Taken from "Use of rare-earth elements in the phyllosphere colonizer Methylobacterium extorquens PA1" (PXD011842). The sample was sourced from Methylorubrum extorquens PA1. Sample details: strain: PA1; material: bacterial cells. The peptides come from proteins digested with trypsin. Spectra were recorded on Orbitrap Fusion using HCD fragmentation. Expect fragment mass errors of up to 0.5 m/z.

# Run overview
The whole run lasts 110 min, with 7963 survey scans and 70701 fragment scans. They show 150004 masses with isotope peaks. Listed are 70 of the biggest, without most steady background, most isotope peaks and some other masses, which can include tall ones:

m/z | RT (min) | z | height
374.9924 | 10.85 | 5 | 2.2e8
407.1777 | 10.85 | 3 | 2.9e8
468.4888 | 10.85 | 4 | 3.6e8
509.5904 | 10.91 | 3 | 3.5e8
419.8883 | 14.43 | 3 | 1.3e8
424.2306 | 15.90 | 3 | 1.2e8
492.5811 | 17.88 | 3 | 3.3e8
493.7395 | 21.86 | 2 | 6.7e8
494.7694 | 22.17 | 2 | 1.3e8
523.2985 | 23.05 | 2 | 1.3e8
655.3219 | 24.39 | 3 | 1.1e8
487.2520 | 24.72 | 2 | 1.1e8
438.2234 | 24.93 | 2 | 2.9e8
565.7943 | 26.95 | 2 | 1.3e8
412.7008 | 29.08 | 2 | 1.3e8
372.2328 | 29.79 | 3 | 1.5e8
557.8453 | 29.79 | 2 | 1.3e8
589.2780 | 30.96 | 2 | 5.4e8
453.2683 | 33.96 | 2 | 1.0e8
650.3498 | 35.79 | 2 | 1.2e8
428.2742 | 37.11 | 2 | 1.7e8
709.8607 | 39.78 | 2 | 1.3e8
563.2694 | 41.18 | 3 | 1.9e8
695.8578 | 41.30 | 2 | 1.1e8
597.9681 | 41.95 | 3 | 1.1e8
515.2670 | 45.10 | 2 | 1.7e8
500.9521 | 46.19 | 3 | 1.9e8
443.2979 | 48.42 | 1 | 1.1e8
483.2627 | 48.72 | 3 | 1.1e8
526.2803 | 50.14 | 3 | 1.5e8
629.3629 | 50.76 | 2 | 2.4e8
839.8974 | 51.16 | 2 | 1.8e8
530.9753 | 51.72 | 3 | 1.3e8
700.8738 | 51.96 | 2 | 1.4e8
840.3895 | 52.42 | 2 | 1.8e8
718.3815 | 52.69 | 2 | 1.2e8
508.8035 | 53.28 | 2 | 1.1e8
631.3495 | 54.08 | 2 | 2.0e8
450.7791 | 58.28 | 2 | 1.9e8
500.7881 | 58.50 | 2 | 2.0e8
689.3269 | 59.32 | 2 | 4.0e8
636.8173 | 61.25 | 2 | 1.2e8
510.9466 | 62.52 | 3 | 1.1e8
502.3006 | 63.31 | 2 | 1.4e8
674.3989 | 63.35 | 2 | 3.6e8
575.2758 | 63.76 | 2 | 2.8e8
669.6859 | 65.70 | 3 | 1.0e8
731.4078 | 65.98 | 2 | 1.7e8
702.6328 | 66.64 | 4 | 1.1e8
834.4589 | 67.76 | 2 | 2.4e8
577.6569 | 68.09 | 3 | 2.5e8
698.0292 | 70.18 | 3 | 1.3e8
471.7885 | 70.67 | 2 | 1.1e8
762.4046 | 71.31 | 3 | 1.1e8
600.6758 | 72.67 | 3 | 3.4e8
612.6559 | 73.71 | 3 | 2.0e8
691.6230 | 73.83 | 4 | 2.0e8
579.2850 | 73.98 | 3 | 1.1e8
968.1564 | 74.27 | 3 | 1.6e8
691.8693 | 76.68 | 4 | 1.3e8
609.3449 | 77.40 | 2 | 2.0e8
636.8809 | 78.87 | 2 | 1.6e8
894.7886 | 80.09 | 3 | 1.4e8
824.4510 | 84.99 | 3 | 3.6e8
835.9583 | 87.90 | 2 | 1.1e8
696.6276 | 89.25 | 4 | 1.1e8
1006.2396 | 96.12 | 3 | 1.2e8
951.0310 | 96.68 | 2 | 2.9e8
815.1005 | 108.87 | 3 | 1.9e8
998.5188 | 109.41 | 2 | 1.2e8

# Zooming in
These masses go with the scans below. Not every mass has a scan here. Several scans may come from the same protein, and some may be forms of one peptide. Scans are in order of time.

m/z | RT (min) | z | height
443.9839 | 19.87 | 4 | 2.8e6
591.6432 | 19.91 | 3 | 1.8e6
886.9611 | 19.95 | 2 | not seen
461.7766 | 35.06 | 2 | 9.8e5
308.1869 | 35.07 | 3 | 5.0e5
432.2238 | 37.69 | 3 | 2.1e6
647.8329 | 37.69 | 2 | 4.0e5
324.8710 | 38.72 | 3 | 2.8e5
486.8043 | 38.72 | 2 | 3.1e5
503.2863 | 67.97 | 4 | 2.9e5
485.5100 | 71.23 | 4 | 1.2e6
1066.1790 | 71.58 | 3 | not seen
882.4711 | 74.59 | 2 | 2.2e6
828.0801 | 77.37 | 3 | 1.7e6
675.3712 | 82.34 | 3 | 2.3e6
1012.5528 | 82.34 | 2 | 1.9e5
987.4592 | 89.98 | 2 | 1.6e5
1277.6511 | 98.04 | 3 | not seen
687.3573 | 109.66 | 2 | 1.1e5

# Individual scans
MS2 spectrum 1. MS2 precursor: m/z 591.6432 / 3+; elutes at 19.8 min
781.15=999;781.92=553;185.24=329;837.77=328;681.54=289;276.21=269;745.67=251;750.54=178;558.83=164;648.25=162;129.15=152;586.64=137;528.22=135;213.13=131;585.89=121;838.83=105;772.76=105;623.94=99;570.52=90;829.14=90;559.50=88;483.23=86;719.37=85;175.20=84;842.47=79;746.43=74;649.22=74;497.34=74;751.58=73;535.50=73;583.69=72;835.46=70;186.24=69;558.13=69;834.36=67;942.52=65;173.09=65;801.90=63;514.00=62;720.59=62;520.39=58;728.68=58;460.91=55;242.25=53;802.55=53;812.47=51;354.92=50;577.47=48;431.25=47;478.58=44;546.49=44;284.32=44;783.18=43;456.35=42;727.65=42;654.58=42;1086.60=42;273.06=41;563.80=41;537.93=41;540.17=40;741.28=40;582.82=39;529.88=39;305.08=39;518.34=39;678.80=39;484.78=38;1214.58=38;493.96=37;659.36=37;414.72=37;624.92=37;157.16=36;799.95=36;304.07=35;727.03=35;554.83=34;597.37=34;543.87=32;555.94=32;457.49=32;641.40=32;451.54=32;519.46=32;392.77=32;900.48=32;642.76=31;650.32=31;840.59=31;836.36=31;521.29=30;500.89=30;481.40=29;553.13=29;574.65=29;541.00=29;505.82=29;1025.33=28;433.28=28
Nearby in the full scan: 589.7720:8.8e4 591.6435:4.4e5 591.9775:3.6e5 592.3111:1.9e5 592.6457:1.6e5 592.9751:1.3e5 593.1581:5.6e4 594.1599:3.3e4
Labelled peaks: 175.20 -> y1; 304.07 -> y2; 433.28 -> y3; 648.25 -> y5; 719.37 -> y6; 834.36 -> y7; 745.67 -> y12^2+; 781.15 -> y13^2+; 837.77 -> y14^2+; 558.83 -> y14^3+; 213.13 -> b2; 284.32 -> b3; 185.24 -> a2; 585.89 -> p-H2O^3+; 649.22 -> y5 isotope
Candidate sequences:
* VLAIREEKDASQEER, almost certain

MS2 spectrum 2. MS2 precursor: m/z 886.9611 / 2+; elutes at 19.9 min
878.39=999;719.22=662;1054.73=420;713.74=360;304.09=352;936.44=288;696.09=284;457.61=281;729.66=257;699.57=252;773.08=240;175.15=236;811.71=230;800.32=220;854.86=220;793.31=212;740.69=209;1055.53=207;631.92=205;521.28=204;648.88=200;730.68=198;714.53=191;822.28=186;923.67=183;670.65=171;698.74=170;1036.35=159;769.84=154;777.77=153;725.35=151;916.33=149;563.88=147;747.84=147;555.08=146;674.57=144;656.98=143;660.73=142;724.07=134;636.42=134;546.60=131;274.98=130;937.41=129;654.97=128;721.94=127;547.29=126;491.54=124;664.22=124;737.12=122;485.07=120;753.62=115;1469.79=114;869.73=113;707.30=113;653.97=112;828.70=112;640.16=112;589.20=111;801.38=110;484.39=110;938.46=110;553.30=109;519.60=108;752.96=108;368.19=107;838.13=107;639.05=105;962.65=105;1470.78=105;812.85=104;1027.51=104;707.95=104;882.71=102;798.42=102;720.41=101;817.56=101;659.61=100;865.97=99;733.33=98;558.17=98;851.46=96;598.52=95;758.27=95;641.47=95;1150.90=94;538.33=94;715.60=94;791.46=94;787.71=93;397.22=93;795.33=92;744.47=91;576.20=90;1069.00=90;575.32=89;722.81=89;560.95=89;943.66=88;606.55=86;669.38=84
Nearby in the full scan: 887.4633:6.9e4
Same neutral mass as scan 1, in a different charge state and at about the same time. Recurring here: that scan's y1, y2 and y6.
Labelled peaks: 175.15 -> y1; 304.09 -> y2; 719.22 -> y6; 962.65 -> y8; 397.22 -> b4; 553.30 -> b5; 1054.73 -> b9; 1469.79 -> b13; 878.39 -> p-H2O^2+; 720.41 -> y6 isotope; 1055.53 -> b9 isotope; 1470.78 -> b13 isotope
Candidate sequences:
* VLAIREEKDASQEER, almost certain

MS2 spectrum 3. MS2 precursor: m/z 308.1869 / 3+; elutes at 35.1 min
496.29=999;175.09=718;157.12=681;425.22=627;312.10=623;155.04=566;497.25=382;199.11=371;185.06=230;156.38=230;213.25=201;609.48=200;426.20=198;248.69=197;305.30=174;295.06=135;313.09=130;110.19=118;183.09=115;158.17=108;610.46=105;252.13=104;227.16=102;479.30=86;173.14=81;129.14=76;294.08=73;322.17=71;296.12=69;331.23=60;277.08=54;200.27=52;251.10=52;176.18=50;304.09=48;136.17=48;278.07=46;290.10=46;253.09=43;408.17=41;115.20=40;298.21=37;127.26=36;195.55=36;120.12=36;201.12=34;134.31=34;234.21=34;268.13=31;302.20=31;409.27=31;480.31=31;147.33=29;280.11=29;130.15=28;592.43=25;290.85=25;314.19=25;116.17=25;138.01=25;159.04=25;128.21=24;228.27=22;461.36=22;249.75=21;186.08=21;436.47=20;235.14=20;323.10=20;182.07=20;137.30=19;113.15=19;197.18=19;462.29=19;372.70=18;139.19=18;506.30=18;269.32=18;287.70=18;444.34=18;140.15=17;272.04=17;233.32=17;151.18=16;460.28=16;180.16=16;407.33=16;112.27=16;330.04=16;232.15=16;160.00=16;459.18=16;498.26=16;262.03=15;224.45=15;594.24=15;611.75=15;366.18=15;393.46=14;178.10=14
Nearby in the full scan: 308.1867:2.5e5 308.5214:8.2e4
Labelled peaks: 175.09 -> y1; 312.10 -> y2; 425.22 -> y3; 213.25 -> y3^2+; 496.29 -> y4; 248.69 -> y4^2+; 609.48 -> y5; 305.30 -> y5^2+; 157.12 -> y1-H2O; 295.06 -> y2-NH3; 479.30 -> y4-NH3; 183.09 -> b2-H2O; 173.14 -> a2; 110.19 -> H immonium; 426.20 -> y3 isotope; 497.25 -> y4 isotope; 610.46 -> y5 isotope
Candidate sequences:
* EALLALHR, almost certain

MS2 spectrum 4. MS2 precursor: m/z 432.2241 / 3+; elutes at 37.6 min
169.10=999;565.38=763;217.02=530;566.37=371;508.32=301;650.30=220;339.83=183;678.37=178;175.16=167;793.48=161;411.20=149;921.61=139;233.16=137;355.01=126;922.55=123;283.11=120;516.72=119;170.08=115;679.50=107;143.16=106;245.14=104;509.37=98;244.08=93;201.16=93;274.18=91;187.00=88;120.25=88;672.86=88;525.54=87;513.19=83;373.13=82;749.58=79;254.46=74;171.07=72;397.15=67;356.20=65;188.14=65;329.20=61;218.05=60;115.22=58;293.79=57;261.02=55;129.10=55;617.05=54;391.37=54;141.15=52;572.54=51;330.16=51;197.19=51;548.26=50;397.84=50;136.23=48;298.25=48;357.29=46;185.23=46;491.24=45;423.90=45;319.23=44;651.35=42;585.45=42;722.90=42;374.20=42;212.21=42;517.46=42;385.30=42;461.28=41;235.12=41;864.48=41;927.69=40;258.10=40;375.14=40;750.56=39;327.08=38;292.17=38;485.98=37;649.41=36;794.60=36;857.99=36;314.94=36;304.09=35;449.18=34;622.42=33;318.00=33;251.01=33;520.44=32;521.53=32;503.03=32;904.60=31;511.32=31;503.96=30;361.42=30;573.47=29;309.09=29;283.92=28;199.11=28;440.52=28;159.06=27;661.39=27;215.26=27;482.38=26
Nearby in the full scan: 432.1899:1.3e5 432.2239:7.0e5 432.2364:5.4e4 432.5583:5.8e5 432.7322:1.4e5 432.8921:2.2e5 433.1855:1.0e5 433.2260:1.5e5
Labelled peaks: 175.16 -> y1; 274.18 -> y2; 411.20 -> y3; 508.32 -> y4; 565.38 -> y5; 678.37 -> y6; 339.83 -> y6^2+; 793.48 -> y7; 864.48 -> y8; 921.61 -> y9; 461.28 -> y9^2+; 245.14 -> b2; 217.02 -> a2; 509.37 -> y4 isotope; 566.37 -> y5 isotope; 794.60 -> y7 isotope
Candidate sequences:
* LMEGADIGPHVR, almost certain

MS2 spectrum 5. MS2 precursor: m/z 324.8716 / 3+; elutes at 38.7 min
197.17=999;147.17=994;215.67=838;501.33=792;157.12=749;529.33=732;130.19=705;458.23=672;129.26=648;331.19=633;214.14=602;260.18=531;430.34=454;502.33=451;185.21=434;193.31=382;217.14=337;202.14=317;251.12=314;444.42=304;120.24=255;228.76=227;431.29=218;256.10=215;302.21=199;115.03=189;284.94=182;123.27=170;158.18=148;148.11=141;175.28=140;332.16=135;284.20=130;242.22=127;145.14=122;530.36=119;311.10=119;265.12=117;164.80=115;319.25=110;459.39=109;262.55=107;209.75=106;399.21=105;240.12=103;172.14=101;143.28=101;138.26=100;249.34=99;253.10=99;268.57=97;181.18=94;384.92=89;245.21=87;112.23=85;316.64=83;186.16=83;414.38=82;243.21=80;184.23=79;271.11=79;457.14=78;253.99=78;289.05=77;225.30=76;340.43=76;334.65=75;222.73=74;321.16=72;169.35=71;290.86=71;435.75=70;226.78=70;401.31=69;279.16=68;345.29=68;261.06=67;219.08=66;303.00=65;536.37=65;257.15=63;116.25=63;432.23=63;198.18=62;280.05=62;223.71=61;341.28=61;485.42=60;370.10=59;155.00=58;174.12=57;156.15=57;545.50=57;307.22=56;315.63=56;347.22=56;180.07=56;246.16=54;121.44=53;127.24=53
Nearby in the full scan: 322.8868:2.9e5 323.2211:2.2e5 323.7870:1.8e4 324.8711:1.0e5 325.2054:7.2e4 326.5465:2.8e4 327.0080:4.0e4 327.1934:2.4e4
Labelled peaks: 147.17 -> y1; 260.18 -> y2; 331.19 -> y3; 444.42 -> y4; 214.14 -> b2; 311.10 -> b3; 529.33 -> b5; 265.12 -> b5^2+; 242.22 -> y2-H2O; 458.23 -> b4 or y8^2+; 120.24 -> F immonium; 530.36 -> b5 isotope
Candidate sequences:
* GRPFALALK, almost certain

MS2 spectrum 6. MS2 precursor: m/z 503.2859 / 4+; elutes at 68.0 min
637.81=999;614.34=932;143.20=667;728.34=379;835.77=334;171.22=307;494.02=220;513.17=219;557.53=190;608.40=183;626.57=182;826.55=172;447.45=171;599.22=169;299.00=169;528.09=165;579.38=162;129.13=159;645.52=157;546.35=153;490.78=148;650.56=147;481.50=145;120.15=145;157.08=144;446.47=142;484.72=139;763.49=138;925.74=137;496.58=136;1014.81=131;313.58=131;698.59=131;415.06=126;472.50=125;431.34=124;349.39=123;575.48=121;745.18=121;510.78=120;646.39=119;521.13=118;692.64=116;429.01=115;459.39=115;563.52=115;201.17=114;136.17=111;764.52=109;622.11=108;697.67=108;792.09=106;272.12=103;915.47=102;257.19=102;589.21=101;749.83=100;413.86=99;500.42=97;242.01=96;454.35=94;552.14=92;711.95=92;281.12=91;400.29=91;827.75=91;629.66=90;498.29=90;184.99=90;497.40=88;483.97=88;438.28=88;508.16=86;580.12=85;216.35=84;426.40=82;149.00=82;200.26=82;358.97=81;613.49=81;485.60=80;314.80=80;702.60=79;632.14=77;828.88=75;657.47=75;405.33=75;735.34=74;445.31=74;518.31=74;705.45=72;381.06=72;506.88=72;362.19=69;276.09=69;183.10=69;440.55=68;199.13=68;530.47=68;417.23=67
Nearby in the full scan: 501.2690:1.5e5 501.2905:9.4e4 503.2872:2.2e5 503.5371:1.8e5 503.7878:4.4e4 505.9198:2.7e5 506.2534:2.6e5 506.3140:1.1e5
Labelled peaks: 272.12 -> y2; 400.29 -> y3; 626.57 -> y5; 697.67 -> y6; 826.55 -> y7; 925.74 -> y8; 528.09 -> y9^2+; 563.52 -> y10^2+; 692.64 -> y12^2+; 728.34 -> y13^2+; 792.09 -> y14^2+; 835.77 -> y15^2+; 614.34 -> y17^3+; 637.81 -> y18^3+; 171.22 -> b2; 657.47 -> b13^2+; 143.20 -> a2; 200.26 -> a3; 827.75 -> y7 isotope
Candidate sequences:
* VAGLSKAEEAEVEALLKRP, almost certain

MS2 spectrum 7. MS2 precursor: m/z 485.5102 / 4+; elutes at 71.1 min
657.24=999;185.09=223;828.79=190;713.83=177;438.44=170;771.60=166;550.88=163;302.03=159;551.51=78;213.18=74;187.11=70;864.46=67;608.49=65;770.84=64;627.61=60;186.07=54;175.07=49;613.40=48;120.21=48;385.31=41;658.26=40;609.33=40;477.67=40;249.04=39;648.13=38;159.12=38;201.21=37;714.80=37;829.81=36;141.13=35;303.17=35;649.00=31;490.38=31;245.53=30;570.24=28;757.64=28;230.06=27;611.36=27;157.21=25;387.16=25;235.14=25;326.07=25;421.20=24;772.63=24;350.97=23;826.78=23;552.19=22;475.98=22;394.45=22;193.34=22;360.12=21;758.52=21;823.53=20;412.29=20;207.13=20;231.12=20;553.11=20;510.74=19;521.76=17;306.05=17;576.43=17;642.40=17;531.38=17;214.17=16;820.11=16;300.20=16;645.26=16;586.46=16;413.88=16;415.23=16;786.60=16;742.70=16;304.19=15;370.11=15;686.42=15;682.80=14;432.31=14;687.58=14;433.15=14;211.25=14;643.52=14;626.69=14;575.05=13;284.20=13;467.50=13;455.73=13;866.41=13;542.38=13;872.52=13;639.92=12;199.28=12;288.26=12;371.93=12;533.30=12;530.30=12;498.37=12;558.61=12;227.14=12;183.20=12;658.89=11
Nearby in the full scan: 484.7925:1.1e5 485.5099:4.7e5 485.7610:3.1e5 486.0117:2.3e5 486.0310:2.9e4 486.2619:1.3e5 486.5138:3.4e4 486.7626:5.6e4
Labelled peaks: 490.38 -> y4; 438.44 -> y11^3+; 713.83 -> y12^2+; 828.79 -> y14^2+; 213.18 -> b2; 185.09 -> a2; 657.24 -> y11^2+ or b12^2+; 120.21 -> F immonium
Candidate sequences:
* VLADDLPDFLGRHPAFR, almost certain

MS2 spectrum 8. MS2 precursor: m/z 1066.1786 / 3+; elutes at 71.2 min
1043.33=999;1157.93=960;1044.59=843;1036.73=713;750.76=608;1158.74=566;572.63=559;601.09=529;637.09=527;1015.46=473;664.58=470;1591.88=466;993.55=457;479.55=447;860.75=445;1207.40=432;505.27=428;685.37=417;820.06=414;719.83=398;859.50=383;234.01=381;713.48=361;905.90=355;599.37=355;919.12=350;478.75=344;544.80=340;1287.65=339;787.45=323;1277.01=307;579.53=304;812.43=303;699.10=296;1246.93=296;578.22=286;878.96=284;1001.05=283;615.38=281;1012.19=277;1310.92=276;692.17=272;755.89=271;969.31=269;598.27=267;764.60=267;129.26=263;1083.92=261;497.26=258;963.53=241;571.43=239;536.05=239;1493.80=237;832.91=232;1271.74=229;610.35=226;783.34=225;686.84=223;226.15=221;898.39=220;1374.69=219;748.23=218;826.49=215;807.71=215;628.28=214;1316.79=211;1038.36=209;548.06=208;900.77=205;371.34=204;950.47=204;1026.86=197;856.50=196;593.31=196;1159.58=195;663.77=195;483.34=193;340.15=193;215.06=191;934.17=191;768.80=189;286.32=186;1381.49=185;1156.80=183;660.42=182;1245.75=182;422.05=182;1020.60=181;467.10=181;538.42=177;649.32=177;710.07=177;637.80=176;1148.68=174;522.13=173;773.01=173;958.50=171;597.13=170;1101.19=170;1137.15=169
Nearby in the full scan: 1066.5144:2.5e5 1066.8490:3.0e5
Labelled peaks: 234.01 -> y2; 505.27 -> y5; 1043.33 -> y9; 963.53 -> y20^2+; 958.50 -> b9; 479.55 -> b9^2+; 1271.74 -> b12; 764.60 -> b16^2+
Candidate sequences:
* ASHLTYLGDAEIGAGANIGAGTITC(cam)NYDGVSK, highly likely

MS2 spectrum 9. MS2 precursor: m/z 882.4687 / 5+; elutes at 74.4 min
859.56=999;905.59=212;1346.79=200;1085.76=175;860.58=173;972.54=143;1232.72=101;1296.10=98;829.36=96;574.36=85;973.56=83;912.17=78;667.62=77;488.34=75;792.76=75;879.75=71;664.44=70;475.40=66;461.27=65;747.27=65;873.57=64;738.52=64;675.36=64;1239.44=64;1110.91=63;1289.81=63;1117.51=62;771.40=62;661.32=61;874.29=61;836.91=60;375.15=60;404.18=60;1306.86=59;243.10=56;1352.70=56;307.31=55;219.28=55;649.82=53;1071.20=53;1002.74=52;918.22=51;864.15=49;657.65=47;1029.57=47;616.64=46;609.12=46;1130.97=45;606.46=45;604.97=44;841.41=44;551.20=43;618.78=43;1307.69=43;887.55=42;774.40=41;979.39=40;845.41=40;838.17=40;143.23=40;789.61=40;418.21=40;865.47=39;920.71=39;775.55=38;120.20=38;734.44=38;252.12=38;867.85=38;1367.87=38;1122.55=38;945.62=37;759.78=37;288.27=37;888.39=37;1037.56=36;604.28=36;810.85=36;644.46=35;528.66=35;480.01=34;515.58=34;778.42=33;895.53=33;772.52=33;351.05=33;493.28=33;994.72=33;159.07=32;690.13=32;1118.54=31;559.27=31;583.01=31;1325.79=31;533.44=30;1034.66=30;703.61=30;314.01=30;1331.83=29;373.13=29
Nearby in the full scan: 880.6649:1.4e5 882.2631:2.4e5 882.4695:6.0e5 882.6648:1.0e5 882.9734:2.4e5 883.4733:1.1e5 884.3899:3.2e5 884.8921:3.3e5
Labelled peaks: none made
Candidate sequences: none found

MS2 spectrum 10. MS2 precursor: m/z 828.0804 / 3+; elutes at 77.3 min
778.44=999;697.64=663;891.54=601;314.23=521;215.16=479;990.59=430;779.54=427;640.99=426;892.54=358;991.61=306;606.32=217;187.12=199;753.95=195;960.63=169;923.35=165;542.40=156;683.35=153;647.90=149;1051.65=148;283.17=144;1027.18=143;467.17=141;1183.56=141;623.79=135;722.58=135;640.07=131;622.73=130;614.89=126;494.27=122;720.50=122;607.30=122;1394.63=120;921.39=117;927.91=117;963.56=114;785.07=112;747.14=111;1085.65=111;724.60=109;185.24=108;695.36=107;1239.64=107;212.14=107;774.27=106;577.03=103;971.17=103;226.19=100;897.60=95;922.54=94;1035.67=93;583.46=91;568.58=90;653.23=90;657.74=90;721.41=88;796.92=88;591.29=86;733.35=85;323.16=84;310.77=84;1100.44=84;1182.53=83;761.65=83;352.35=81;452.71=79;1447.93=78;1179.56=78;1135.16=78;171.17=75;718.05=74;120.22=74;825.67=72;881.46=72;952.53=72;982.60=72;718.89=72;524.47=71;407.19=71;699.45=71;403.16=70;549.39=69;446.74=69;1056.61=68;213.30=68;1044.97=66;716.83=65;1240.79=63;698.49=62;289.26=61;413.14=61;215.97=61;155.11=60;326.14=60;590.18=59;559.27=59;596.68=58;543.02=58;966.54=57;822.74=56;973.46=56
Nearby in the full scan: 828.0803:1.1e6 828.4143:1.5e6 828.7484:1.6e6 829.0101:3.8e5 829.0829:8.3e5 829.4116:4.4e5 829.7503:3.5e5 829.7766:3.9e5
Labelled peaks: 549.39 -> y4; 606.32 -> y5; 721.41 -> y6; 778.44 -> y7; 891.54 -> y8; 990.59 -> y9; 622.73 -> y12^2+; 1447.93 -> y14; 724.60 -> y14^2+; 774.27 -> y15^2+; 971.17 -> y18^2+; 647.90 -> y18^3+; 215.16 -> b2; 314.23 -> b3; 542.40 -> b5; 1182.53 -> b10; 1239.64 -> b11; 697.64 -> b13^2+; 747.14 -> b14^2+; 881.46 -> b17^2+; 973.46 -> y9-NH3; 187.12 -> a2; 1035.67 -> b9 or y19^2+; 120.22 -> F immonium; 779.54 -> y7 isotope; 892.54 -> y8 isotope; 991.61 -> y9 isotope; 1240.79 -> b11 isotope
Candidate sequences:
* DVVVEPHC(cam)VFGPGVVIGDGC(cam)TIR, almost certain

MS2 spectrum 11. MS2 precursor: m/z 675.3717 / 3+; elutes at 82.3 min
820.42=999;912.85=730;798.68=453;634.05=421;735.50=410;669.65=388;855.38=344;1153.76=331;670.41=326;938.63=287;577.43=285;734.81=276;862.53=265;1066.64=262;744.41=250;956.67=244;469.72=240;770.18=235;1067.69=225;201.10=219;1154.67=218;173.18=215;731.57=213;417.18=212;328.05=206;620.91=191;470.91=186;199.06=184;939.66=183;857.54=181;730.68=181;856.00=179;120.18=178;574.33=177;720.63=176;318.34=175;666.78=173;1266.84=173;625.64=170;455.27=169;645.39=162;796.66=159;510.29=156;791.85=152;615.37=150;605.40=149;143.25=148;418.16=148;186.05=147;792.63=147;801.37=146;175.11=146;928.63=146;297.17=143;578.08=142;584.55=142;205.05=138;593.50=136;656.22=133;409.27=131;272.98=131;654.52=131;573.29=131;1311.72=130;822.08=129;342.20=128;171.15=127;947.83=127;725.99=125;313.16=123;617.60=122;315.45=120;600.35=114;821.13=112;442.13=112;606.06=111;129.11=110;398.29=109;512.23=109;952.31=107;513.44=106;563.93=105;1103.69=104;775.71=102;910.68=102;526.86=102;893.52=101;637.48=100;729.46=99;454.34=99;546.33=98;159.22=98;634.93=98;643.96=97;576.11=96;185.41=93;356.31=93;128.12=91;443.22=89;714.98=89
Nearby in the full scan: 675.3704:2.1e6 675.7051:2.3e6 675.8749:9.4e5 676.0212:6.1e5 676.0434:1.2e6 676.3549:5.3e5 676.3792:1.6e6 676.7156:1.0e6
Labelled peaks: 175.11 -> y1; 417.18 -> y3; 617.60 -> y5; 730.68 -> y6; 801.37 -> y7; 938.63 -> y8; 1066.64 -> y10; 1153.76 -> y11; 577.43 -> y11^2+; 1266.84 -> y12; 634.05 -> y12^2+; 820.42 -> y16^2+; 855.38 -> y17^2+; 912.85 -> y18^2+; 201.10 -> b2; 297.17 -> b3-H2O; 173.18 -> a2; 939.66 -> y8 isotope; 1067.69 -> y10 isotope; 1154.67 -> y11 isotope
Candidate sequences:
* LSNAGLMALSGAHALSLLER, almost certain

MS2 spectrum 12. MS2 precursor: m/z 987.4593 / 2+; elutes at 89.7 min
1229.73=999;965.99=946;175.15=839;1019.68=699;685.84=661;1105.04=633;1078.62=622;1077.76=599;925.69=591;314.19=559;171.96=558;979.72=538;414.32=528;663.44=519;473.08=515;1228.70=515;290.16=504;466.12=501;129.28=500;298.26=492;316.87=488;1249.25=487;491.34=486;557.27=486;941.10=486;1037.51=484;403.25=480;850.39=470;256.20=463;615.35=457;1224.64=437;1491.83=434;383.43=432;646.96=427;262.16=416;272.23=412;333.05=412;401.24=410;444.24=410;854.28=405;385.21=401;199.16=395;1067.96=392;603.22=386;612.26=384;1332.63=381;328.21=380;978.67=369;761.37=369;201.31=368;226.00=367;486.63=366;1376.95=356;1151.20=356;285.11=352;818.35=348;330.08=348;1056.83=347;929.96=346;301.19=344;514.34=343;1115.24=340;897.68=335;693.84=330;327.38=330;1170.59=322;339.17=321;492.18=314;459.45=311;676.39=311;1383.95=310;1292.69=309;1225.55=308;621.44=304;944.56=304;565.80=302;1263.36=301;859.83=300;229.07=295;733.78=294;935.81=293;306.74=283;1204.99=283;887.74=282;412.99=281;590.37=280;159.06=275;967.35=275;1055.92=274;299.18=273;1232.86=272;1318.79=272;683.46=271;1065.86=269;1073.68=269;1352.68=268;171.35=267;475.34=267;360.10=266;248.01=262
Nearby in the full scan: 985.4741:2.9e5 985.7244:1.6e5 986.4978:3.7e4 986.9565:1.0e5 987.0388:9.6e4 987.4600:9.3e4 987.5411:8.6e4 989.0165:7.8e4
Labelled peaks: none made
Candidate sequences: unidentified

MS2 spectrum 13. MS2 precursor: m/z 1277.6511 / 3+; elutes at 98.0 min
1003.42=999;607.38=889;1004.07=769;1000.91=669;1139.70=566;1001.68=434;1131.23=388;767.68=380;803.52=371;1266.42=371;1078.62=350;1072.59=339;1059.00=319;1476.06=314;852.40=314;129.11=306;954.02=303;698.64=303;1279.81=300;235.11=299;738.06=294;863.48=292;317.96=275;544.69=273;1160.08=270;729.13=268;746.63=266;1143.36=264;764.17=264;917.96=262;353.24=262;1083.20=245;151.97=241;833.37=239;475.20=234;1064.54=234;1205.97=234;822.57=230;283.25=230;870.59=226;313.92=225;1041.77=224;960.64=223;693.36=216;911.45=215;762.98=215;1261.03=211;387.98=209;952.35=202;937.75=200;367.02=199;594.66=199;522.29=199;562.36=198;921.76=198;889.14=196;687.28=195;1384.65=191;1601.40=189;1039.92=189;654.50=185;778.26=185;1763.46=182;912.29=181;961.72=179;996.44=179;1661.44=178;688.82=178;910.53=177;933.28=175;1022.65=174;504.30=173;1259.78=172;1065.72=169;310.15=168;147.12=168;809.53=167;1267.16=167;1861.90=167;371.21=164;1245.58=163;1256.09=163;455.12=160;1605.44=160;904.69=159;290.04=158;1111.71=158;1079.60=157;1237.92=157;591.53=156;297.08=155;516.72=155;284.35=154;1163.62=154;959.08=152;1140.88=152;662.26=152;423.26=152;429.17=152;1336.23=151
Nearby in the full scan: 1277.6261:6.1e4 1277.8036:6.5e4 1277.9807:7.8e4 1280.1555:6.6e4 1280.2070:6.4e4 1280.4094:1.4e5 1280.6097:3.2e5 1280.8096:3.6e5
Labelled peaks: none made
Candidate sequences: unknown

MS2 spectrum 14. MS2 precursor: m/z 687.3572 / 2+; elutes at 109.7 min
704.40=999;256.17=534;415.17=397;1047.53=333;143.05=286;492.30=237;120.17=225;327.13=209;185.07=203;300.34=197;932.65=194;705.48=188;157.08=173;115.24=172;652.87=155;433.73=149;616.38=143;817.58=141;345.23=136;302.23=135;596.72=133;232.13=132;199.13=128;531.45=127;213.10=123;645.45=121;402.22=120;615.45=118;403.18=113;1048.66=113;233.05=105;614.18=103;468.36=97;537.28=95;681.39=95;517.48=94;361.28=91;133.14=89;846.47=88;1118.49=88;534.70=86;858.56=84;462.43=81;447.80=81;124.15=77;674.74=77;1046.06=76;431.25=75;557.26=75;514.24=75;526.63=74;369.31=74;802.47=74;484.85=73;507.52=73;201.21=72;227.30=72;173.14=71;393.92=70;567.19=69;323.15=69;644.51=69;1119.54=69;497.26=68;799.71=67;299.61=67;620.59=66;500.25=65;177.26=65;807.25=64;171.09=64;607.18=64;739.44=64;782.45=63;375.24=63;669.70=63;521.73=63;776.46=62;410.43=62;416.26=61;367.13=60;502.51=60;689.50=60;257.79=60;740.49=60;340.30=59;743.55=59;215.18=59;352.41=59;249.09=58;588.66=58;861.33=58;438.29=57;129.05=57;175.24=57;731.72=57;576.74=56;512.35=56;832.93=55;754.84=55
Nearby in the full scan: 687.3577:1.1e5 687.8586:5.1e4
Labelled peaks: 175.24 -> y1; 232.13 -> y2; 345.23 -> y3; 492.30 -> y4; 704.40 -> y6; 817.58 -> y7; 1047.53 -> y9; 1118.49 -> y10; 616.38 -> y11^2+; 143.05 -> b1; 256.17 -> b2; 327.13 -> b3; 557.26 -> b5; 157.08 -> y1-H2O; 215.18 -> y2-NH3; 115.24 -> a1; 739.44 -> a7; 120.17 -> F immonium; 705.48 -> y6 isotope; 1048.66 -> y9 isotope; 1119.54 -> y10 isotope
Candidate sequences:
* (carb)-VLADDLPDFLGR, highly likely

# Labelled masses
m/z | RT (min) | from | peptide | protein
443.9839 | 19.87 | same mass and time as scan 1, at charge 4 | VLAIREEKDASQEER | a variant or close relative of glmU
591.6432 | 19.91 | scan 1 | VLAIREEKDASQEER | a variant or close relative of glmU
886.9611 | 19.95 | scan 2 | VLAIREEKDASQEER | a variant or close relative of glmU
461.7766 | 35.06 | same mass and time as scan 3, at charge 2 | EALLALHR | Nonribosomal peptide synthetase MxaA (A0A1S1NPF9)
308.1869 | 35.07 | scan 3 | EALLALHR | Nonribosomal peptide synthetase MxaA (A0A1S1NPF9)
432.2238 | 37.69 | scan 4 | LMEGADIGPHVR | glmU
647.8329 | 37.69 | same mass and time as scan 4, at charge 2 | LMEGADIGPHVR | glmU
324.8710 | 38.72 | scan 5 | GRPFALALK | Nonribosomal peptide synthetase MxaA (A0A1S1NPF9)
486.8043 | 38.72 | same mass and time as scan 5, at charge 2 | GRPFALALK | Nonribosomal peptide synthetase MxaA (A0A1S1NPF9)
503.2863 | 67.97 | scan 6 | VAGLSKAEEAEVEALLKRP | cycL
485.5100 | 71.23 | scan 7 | VLADDLPDFLGRHPAFR | Nonribosomal peptide synthetase MxaA (A0A1S1NPF9)
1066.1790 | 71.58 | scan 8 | ASHLTYLGDAEIGAGANIGAGTITC(cam)NYDGVSK | glmU
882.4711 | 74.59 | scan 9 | unknown | -
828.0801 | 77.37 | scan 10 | DVVVEPHC(cam)VFGPGVVIGDGC(cam)TIR | glmU
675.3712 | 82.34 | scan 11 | LSNAGLMALSGAHALSLLER | glmU
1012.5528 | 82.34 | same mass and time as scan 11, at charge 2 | LSNAGLMALSGAHALSLLER | glmU
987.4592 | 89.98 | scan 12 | unknown | -
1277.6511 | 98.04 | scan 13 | unknown | -
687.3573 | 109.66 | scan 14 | (carb)-VLADDLPDFLGR | Nonribosomal peptide synthetase MxaA (A0A1S1NPF9)

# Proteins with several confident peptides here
- Scans 1, 2, 4, 8, 10 and 11: 5 peptides of Bifunctional protein GlmU (glmU, A0AAX3WD48, Methylorubrum extorquens) or of its close relatives.
- Scans 3, 5, 7 and 14: 4 peptides of Nonribosomal peptide synthetase MxaA (BK022_27465, A0A1S1NPF9, Methylorubrum extorquens). These scans cover residues 201-209, 226-233 and 243-259 of its 305 residues.